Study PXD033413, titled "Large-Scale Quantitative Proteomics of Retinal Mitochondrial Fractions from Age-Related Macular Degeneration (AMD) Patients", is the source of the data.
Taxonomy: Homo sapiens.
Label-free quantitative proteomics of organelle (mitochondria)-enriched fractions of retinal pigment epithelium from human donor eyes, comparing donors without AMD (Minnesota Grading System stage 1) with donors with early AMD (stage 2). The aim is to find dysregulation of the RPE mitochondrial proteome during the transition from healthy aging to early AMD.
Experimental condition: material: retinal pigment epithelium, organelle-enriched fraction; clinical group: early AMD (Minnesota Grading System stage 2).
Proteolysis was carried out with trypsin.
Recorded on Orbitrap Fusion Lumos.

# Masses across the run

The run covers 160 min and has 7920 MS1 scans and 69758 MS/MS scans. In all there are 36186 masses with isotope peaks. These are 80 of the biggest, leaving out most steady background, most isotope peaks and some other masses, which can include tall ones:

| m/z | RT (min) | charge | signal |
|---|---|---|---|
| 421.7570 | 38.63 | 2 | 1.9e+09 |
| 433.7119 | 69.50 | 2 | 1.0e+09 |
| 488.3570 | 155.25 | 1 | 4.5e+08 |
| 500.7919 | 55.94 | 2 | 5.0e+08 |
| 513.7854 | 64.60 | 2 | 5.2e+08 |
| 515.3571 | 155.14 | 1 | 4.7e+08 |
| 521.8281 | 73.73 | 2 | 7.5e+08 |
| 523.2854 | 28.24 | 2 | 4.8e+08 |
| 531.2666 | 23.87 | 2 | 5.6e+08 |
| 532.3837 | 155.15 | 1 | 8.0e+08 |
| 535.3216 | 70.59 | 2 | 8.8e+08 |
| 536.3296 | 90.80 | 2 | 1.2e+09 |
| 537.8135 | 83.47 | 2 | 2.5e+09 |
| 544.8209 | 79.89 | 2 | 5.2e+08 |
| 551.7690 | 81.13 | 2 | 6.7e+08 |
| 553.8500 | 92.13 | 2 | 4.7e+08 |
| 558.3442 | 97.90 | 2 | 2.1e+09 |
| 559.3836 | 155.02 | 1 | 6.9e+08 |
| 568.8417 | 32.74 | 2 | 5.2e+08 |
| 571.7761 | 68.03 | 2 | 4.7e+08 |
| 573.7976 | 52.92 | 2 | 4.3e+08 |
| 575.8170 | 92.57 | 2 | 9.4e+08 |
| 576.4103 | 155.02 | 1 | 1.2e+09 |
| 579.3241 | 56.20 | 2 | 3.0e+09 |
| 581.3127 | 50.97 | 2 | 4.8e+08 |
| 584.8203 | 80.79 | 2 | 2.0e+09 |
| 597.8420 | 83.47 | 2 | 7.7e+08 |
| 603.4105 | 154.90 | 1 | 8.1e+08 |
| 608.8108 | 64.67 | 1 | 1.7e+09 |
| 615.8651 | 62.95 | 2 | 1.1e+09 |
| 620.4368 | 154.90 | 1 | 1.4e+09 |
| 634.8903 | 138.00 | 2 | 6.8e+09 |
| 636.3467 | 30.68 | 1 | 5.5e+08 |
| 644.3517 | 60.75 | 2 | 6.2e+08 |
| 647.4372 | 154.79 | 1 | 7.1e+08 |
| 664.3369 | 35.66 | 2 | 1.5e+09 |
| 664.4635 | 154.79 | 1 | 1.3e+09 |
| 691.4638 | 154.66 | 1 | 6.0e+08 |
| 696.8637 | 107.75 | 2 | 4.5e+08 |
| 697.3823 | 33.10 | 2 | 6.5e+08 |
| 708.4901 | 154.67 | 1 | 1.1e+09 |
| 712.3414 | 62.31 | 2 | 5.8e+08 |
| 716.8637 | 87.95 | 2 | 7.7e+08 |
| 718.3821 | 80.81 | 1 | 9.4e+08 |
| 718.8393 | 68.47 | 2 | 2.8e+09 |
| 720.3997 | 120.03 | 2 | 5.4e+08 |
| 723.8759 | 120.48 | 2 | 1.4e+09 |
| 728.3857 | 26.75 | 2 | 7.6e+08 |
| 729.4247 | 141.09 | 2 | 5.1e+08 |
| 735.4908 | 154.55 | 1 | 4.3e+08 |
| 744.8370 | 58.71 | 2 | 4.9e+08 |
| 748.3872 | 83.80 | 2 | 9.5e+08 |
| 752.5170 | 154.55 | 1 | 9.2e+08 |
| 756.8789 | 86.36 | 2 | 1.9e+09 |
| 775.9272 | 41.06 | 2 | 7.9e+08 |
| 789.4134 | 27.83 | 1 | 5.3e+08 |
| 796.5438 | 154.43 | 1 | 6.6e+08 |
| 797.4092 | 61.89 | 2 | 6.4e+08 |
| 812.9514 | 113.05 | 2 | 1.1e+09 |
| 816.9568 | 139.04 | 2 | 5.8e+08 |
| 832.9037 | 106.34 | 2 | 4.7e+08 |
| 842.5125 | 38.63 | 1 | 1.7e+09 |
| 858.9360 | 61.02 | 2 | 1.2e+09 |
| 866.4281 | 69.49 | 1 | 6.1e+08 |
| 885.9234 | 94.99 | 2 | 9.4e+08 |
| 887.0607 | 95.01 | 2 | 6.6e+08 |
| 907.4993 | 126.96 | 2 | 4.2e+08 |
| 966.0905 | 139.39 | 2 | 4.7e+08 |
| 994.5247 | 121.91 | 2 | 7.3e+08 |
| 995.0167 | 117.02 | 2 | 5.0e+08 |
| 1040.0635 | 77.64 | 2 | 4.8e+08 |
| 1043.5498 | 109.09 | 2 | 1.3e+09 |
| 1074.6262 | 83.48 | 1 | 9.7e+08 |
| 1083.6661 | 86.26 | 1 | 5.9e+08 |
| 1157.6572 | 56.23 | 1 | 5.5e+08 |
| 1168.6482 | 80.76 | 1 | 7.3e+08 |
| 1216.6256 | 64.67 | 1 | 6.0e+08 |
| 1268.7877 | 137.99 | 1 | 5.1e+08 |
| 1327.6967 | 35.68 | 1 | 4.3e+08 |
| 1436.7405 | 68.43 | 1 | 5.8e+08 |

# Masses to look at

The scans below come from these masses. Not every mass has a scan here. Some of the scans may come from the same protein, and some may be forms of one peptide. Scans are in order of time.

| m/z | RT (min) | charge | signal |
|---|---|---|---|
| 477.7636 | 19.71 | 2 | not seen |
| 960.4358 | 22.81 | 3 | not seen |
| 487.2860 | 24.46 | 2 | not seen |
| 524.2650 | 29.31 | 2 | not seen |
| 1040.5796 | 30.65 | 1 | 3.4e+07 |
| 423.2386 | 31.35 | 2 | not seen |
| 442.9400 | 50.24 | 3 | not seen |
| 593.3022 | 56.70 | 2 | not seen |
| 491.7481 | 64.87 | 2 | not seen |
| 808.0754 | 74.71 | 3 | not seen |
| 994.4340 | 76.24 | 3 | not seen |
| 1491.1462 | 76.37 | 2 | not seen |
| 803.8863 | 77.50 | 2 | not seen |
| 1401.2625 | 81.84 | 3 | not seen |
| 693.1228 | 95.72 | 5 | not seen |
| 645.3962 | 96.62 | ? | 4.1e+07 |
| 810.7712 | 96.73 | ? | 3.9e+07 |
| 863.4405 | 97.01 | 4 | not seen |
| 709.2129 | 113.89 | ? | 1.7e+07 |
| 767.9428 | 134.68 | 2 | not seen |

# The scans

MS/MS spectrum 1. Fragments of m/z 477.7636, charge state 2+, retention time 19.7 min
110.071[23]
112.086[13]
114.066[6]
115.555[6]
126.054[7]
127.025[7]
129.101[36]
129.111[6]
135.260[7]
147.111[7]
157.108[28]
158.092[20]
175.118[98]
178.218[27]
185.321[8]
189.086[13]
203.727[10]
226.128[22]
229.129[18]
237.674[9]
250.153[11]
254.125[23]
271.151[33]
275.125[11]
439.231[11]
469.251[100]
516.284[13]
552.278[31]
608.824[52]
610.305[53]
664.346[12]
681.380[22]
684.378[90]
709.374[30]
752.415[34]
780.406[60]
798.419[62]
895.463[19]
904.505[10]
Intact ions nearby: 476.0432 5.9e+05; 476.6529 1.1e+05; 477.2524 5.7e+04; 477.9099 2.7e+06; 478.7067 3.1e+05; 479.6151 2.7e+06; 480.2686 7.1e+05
Leading candidate: RNPAGNVAR, probability 0.99
What each peak is:
Imm-R-NH3: 112.086
y1-H2O: 157.108
y1-NH3: 158.092
y1: 175.118
y2-NH3: 229.129
b2-NH3: 254.125
b2: 271.151
internal PAGNV: 439.231
precursor-NH3++: 469.251
y5: 516.284
b6: 610.305
a7: 681.380
y7: 684.378
b7: 709.374
a8: 752.415
b8: 780.406
y8: 798.419

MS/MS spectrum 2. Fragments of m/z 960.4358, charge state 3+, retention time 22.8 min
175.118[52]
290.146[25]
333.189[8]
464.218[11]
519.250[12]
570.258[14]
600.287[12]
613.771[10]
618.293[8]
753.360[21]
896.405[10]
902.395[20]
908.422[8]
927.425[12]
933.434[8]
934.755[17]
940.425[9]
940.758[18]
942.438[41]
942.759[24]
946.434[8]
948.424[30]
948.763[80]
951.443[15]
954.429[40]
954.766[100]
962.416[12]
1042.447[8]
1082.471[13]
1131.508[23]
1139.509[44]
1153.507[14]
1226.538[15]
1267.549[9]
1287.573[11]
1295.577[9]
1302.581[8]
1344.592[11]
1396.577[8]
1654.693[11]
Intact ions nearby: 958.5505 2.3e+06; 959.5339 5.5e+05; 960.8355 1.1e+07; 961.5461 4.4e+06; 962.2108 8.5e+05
Leading candidate: GRC[+57.0215]EAVTADSRPHSPQYPHDGRDDR, probability 0.60; else anything else, probability 0.40
What each peak is:
y1: 175.118
y2: 290.146
y5-H2O: 600.287
y5: 618.293
y15-NH3++: 908.422
b17-NH3++: 948.424
y16-H2O++: 951.443
precursor-H2O+++: 954.429
precursor-NH3+++: 954.766
b20++: 1131.508
b23++: 1295.577
b24-NH3++: 1344.592
Probable second peptide in the scan: SPEGPREEEAAGGEEESPDSSPHGEASR (3+), giving y3 333.189, y5 519.250, y7 753.360, y9 927.425, y10 1042.447, b10 1082.471, y11 1139.509, b11 1153.507, y12 1226.538, b13 1267.549

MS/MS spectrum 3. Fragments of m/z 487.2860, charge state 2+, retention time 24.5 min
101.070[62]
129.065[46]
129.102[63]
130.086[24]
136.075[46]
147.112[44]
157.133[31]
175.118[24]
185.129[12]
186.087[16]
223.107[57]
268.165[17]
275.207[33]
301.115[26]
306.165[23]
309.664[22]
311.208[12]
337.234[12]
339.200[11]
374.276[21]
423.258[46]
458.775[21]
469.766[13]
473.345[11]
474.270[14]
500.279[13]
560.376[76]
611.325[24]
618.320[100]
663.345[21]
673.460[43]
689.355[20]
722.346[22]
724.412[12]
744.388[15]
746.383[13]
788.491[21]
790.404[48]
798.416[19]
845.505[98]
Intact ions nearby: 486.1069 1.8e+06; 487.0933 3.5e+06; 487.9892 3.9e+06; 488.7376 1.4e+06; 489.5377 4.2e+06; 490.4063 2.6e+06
Leading candidate: GAGDLSVVKK, probability 0.99
What each peak is:
a2: 101.070
b2: 129.065
y1-H2O: 129.102
y1-NH3: 130.086
y1: 147.112
b3: 186.087
y2: 275.207
b4: 301.115
y6++: 337.234
y3: 374.276
y8++: 423.258
y9++: 458.775
y4: 473.345
y5: 560.376
y6: 673.460
y7: 788.491
y8: 845.505

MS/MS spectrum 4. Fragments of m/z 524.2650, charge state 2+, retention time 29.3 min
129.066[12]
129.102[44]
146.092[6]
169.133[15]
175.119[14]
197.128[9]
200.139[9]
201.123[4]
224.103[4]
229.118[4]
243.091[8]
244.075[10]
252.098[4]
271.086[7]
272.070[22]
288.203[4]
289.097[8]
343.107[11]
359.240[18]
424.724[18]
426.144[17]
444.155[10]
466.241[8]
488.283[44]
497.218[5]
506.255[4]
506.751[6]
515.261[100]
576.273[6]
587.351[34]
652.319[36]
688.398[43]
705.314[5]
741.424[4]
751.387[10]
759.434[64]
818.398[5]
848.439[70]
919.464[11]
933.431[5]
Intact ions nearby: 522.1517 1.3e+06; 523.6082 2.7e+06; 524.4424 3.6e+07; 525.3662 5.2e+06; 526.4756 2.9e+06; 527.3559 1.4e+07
Leading candidate: QC[+57.0215]ATVEALR, probability 0.99
What each peak is:
y1: 175.119
internal TV: 201.123
b2-H2O: 271.086
b2-NH3: 272.070
y2: 288.203
b2: 289.097
b3-NH3: 343.107
y3: 359.240
b4-NH3: 444.155
y4: 488.283
precursor-H2O++: 515.261
y5: 587.351
y6: 688.398
y7-H2O: 741.424
y7: 759.434
y8: 919.464
Probable second peptide in the scan: IDLETGENR (2+), giving b2 229.118, y5 576.273, y6 705.314, y7 818.398, y8 933.431

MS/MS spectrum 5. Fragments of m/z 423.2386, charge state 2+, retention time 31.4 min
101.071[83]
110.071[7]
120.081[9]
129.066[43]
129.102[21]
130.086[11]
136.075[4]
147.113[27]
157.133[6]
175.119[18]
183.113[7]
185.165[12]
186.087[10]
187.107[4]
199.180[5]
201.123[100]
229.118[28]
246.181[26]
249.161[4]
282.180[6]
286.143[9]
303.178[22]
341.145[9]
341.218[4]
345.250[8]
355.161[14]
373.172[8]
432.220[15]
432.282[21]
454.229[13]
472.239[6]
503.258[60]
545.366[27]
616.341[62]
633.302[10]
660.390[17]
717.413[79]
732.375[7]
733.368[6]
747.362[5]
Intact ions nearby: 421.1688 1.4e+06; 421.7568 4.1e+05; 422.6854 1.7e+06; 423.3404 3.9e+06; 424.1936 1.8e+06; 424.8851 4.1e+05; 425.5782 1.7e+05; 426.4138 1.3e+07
Against scan 3, the neutral mass is about 128.09 Da lighter. Shared peaks include that scan's b2, b3 and y1. Shifted by that mass: scan 3's y3 to 246.181 (y2 here), y4 to 345.250 (y3 here), y5 to 432.282 (y4 here), y6 to 545.366 (y5 here), y7 to 660.390 (y6 here).
Leading candidate: GAGDLSVVK, probability 0.99
What each peak is:
a2: 101.071
b2: 129.066
y1-H2O: 129.102
y1-NH3: 130.086
y1: 147.113
internal LS-H2O: 183.113
b3: 186.087
internal SV: 187.107
internal LS: 201.123
internal DL: 229.118
y2: 246.181
y3: 345.250
internal GDLS: 373.172
y4: 432.282
y5: 545.366
y6: 660.390
y7: 717.413

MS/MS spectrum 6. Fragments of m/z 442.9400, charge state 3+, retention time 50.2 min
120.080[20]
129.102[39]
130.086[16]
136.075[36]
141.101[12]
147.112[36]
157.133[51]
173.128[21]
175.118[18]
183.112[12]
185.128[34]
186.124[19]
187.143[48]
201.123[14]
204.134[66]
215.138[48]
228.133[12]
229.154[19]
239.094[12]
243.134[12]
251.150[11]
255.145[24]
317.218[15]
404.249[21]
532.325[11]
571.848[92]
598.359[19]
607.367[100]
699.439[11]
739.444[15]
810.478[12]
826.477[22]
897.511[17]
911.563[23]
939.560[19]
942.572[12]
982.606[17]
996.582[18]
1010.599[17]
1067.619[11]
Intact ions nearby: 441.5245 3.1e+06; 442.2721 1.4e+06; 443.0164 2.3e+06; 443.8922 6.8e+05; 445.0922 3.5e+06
Leading candidate: IASLSRPVVSLGK, probability 0.99
What each peak is:
y1-H2O: 129.102
y1-NH3: 130.086
y1: 147.112
a2: 157.133
internal SL-CO: 173.128
internal SL-H2O: 183.112
b2: 185.128
y2-H2O: 186.124
internal SL: 201.123
y2: 204.134
y3: 317.218
y4: 404.249
y11++: 571.848
y12-H2O++: 598.359
y12++: 607.367
y7: 699.439
y9: 942.572
a10: 982.606
b10: 1010.599

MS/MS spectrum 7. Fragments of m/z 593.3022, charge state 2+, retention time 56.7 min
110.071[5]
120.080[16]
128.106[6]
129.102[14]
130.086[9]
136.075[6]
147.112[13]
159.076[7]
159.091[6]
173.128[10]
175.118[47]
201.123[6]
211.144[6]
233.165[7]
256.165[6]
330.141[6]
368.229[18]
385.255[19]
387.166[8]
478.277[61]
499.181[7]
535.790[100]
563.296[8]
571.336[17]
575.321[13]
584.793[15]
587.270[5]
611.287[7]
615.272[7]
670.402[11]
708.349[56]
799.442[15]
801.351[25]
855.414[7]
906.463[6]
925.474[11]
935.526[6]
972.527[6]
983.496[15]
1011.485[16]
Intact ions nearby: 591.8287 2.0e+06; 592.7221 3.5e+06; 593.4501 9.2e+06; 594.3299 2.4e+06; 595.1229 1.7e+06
Leading candidate: DDREVWPLR, probability 0.99
What each peak is:
Imm-W: 159.091
y1: 175.118
internal PL: 211.144
y3-NH3: 368.229
y3: 385.255
b3: 387.166
y7++: 478.277
b4-NH3: 499.181
y8++: 535.790
y4: 571.336
precursor-NH3++: 584.793
b5: 615.272
y5: 670.402
y6: 799.442
b6: 801.351
a8: 983.496
b8: 1011.485

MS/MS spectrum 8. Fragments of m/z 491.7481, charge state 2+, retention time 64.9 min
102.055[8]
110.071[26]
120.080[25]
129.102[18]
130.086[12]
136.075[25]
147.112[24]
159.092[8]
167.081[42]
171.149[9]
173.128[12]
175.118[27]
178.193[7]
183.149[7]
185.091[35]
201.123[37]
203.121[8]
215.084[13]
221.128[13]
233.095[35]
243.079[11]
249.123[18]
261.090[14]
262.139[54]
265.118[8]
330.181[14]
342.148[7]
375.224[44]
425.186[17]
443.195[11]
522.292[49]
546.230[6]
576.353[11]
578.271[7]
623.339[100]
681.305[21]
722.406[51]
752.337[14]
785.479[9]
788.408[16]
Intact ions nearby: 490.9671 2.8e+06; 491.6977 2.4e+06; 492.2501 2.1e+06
Leading candidate: EMVTFLDK, probability 0.99
What each peak is:
a1: 102.055
Imm-F: 120.080
y1-H2O: 129.102
y1-NH3: 130.086
y1: 147.112
internal VT-CO: 173.128
internal VT: 201.123
internal TF-CO: 221.128
a2: 233.095
b2-H2O: 243.079
internal TF: 249.123
b2: 261.090
y2: 262.139
b3-H2O: 342.148
y3: 375.224
b4-H2O: 443.195
y4: 522.292
y5: 623.339
y6: 722.406

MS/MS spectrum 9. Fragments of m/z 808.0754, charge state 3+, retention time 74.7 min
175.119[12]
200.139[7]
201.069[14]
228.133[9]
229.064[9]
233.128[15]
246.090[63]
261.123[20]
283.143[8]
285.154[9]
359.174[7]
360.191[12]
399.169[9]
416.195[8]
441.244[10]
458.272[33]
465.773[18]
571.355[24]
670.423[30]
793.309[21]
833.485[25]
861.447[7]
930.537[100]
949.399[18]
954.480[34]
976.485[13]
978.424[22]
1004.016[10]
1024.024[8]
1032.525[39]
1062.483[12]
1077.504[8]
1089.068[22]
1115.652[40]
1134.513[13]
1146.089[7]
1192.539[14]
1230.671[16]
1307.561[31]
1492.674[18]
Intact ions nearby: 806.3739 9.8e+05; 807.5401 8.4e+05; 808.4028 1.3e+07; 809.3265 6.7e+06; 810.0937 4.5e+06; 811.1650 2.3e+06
Leading candidate: MNLGVGAYRDDN[+0.9840]GKPYVLPSVR, probability 0.99
What each peak is:
y1: 175.119
internal NL-CO: 200.139
internal NL: 228.133
b2-NH3: 229.064
internal PY-CO: 233.128
b2: 246.090
internal PY: 261.123
internal NLG: 285.154
b3: 359.174
internal PYV: 360.191
b4-NH3: 399.169
b4: 416.195
y4-NH3: 441.244
y4: 458.272
y8++: 465.773
y5: 571.355
y6: 670.423
y7: 833.485
y8: 930.537
y17++: 954.480
y18++: 1004.016
y19++: 1032.525
b10: 1077.504
y20++: 1089.068
y10: 1115.652
y21++: 1146.089
b11: 1192.539
y11: 1230.671
b12: 1307.561
b14: 1492.674

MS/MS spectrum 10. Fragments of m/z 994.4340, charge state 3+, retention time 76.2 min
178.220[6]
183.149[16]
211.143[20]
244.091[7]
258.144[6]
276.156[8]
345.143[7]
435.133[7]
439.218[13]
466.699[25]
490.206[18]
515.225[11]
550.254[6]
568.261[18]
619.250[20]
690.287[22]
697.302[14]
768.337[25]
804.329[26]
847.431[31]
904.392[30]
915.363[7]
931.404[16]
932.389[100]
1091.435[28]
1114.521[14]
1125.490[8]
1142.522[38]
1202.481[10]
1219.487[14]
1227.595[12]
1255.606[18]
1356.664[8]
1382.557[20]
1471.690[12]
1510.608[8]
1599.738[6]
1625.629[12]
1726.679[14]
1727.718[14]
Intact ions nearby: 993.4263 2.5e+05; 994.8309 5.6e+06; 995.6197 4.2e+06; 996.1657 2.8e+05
Leading candidate: RSMDEANQPLLTDQYQC[+57.0215]YAEEYEK, probability 0.99
What each peak is:
internal PL-CO: 183.149
internal PL: 211.143
internal DQ: 244.091
y2-H2O: 258.144
y2: 276.156
internal TDQ: 345.143
y3: 439.218
b8++: 466.699
b4: 490.206
b9++: 515.225
y4-H2O: 550.254
y4: 568.261
b5: 619.250
b6: 690.287
y5: 697.302
y6: 768.337
b7: 804.329
a8: 904.392
b8-NH3: 915.363
y7: 931.404
b8: 932.389
y8: 1091.435
b10-NH3: 1125.490
b10: 1142.522
y9-NH3: 1202.481
y9: 1219.487
b11: 1255.606
b12: 1356.664
y10: 1382.557
b13: 1471.690
y11: 1510.608
b14: 1599.738
y12: 1625.629
y13: 1726.679

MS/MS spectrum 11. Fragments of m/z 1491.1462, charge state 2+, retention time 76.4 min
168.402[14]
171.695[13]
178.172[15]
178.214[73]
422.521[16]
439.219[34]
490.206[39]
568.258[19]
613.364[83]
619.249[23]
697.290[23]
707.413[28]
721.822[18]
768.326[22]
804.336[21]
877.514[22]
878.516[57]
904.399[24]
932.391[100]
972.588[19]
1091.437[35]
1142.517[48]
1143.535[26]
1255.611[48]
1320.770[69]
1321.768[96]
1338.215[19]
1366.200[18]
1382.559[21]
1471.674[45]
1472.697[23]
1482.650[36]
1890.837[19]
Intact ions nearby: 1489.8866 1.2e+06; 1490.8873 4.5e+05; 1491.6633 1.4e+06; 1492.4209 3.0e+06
The same neutral mass as scan 10, at another charge and at about the same time. Recurring here: that scan's b8, b10, b11, b13, y3, y4, y8 and y10.
Leading candidate: RSMDEANQPLLTDQYQC[+57.0215]YAEEYEK, probability 0.90
What each peak is:
y3: 439.219
b4: 490.206
y4: 568.258
b5: 619.249
b7: 804.336
a8: 904.399
b8: 932.391
y8: 1091.437
b10: 1142.517
b11: 1255.611
y10: 1382.559
b13: 1471.674
precursor-NH3++: 1482.650
b16: 1890.837

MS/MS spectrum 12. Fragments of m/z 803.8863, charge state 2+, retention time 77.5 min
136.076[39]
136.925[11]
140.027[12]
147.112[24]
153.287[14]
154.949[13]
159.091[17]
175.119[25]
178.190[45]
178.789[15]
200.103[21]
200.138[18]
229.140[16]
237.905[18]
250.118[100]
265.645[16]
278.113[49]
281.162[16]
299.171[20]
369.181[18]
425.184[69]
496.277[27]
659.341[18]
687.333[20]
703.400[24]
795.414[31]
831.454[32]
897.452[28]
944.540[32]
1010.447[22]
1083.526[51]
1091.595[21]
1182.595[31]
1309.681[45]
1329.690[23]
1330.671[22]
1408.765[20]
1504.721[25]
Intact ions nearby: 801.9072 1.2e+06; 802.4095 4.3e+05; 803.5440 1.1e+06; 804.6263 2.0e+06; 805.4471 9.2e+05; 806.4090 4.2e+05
Leading candidate: NYFVWTHYYSVK, probability 0.99
What each peak is:
Imm-Y: 136.076
y1: 147.112
Imm-W: 159.091
a2: 250.118
b2: 278.113
b3: 425.184
y4: 496.277
y5: 659.341
y7: 897.452
y8: 1083.526
y9: 1182.595

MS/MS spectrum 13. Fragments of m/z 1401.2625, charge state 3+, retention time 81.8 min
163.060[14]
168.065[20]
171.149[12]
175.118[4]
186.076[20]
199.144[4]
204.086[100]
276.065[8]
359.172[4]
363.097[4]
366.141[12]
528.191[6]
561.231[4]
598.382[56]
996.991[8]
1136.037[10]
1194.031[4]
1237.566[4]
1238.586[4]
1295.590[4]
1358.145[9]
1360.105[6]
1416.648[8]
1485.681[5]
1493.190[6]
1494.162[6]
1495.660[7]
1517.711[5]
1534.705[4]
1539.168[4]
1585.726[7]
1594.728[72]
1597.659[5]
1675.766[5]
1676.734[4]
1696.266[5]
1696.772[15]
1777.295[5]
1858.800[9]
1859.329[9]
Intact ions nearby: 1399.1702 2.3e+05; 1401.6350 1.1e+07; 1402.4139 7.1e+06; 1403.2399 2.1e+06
Leading candidate: VVC[+57.0215]DSLEDYDTLGTLC[+57.0215]N[+1216.4229]STEDGPIRR, probability 0.90
What each peak is:
ox HexNAc-2H2O: 168.065
a2: 171.149
y1: 175.118
ox HexNAc-H2O: 186.076
b2: 199.144
ox HexNAc: 204.086
internal C[+57.0215]D: 276.065
b3: 359.172
internal C[+57.0215]DS: 363.097
ox HexHexNAc: 366.141
ox Hex2HexNAc: 528.191
b5: 561.231
y5: 598.382
Y0++: 1493.190
Y1++: 1594.728
Y2++: 1696.266
Y2++ isotope: 1696.772
Y3++: 1777.295

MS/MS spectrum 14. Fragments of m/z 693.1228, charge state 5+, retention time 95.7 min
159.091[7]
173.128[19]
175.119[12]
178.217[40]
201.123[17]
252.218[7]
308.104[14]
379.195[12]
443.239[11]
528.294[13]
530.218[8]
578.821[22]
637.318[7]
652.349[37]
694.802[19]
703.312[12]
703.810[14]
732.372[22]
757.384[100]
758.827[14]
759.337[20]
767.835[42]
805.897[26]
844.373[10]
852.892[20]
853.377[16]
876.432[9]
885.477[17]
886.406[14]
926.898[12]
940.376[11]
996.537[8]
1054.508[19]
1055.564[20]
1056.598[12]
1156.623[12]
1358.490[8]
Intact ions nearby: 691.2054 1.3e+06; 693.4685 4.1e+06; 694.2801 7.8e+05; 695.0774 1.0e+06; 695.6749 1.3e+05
Leading candidate: EGSTHNWQHITDQIGM[+15.9949]FC[+57.0215]FTGLKPEQVER, probability 0.90
What each peak is:
Imm-W: 159.091
y1: 175.119
internal FC[+57.0215]: 308.104
y6++: 379.195
y7++: 443.239
y9++: 528.294
b9-H2O++: 530.218
y10++: 578.821
y11++: 652.349
b12-H2O++: 694.802
b12++: 703.810
y12++: 732.372
y6: 757.384
b13-H2O++: 758.827
b13-NH3++: 759.337
b13++: 767.835
y13++: 805.897
b15-NH3++: 844.373
b15++: 852.892
y7: 885.477
b8: 940.376
y9: 1055.564
y10: 1156.623

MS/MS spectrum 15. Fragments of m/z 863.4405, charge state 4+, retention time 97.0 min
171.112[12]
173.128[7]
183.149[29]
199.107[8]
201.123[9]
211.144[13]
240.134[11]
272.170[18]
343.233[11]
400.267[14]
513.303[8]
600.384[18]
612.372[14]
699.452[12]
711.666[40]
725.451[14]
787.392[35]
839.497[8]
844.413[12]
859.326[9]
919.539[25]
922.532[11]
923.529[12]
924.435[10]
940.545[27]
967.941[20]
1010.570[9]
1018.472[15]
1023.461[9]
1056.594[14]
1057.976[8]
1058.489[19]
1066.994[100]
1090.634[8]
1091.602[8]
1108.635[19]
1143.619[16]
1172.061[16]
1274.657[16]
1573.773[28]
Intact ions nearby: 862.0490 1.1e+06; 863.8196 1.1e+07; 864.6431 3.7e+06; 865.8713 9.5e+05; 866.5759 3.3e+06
Leading candidate: VTGIQLLNTPAPLPTSC[+57.0215]NPSDMSHGYVTVKPR, probability 0.99
What each peak is:
internal GI: 171.112
a2: 173.128
internal PL-CO: 183.149
internal TP: 199.107
b2: 201.123
internal PL: 211.144
b3-H2O: 240.134
y2: 272.170
y3: 400.267
y5: 600.384
b6: 612.372
y6: 699.452
y19+++: 711.666
b7: 725.451
y14++: 787.392
b8: 839.497
y15++: 844.413
y8: 919.539
b9-H2O: 922.532
b9-NH3: 923.529
y16++: 924.435
b9: 940.545
y17++: 967.941
y18++: 1018.472
y9: 1056.594
y19-H2O++: 1057.976
y19-NH3++: 1058.489
y19++: 1066.994
b11-H2O: 1090.634
b11-NH3: 1091.602
b11: 1108.635
y10: 1143.619
y21++: 1172.061
y11: 1274.657
y14: 1573.773

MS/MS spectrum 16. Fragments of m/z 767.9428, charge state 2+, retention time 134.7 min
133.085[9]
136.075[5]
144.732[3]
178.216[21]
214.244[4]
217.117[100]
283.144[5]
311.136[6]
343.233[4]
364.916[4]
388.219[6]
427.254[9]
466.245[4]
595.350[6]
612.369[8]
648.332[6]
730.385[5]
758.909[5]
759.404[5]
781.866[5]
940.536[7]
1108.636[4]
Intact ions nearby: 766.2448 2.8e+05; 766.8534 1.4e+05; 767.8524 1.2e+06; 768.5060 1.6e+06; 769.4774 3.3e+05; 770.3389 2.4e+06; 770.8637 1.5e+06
Against scan 15, this peptide measures about 1915.86 Da lighter. Shared peaks include that scan's b6, b9 and b11.
Leading candidate: VTGIQLLNTPAPLPT, probability 0.80; else anything else, probability 0.20
What each peak is:
y2: 217.117
y4: 427.254
y6: 595.350
b6: 612.369
b9: 940.536
b11: 1108.636

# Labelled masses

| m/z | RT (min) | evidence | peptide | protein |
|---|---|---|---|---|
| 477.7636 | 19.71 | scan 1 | RNPAGNVAR | TYRP1 |
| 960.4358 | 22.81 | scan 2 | GRC[+57.0215]EAVTADSRPHSPQYPHDGRDDR (uncertain) | TYRP1, if the peptide is right |
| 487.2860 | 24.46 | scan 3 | GAGDLSVVKK | PECR |
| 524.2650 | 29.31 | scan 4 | QC[+57.0215]ATVEALR | TYRP1 |
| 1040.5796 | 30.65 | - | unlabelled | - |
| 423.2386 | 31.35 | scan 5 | GAGDLSVVK | PECR |
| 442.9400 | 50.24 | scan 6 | IASLSRPVVSLGK | ECHDC3 |
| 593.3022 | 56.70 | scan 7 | DDREVWPLR | TYRP1 |
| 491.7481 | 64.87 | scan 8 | EMVTFLDK | EPHX2 |
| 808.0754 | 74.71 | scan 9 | MNLGVGAYRDDN[+0.9840]GKPYVLPSVR | GOT2 |
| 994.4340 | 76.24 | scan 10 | RSMDEANQPLLTDQYQC[+57.0215]YAEEYEK | TYRP1 |
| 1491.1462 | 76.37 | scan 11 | RSMDEANQPLLTDQYQC[+57.0215]YAEEYEK | TYRP1 |
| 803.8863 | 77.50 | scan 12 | NYFVWTHYYSVK | TYRP1 |
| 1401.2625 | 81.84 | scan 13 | VVC[+57.0215]DSLEDYDTLGTLC[+57.0215]N[+1216.4229]STEDGPIRR | TYRP1 |
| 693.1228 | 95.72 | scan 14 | EGSTHNWQHITDQIGM[+15.9949]FC[+57.0215]FTGLKPEQVER | GOT2 |
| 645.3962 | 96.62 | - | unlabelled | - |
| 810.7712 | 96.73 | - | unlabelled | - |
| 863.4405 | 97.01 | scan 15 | VTGIQLLNTPAPLPTSC[+57.0215]NPSDMSHGYVTVKPR | EPHX2 |
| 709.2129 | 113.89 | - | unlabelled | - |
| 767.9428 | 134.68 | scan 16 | VTGIQLLNTPAPLPT (uncertain) | EPHX2, if the peptide is right |

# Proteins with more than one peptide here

- Scans 1, 4, 7, 10, 11, 12 and 13: 6 peptides of 5,6-dihydroxyindole-2-carboxylic acid oxidase (TYRP1, P17643). These scans cover residues 29-37, 85-93, 186-197, 288-321 and 505-528 of its 537 residues. Scan 2 may belong here too.
- Scans 3 and 5: 2 peptides of Peroxisomal trans-2-enoyl-CoA reductase (PECR, Q9BY49). These scans cover residues 283-292 of its 303 residues.
- Scans 8 and 15: 2 peptides of Bifunctional epoxide hydrolase 2 (EPHX2, P34913). These scans cover residues 216-247 and 316-323 of its 555 residues. Scan 16 may belong here too.
- Scans 9 and 14: 2 peptides of Aspartate aminotransferase, mitochondrial (GOT2, P00505). These scans cover residues 60-81 and 365-393 of its 430 residues.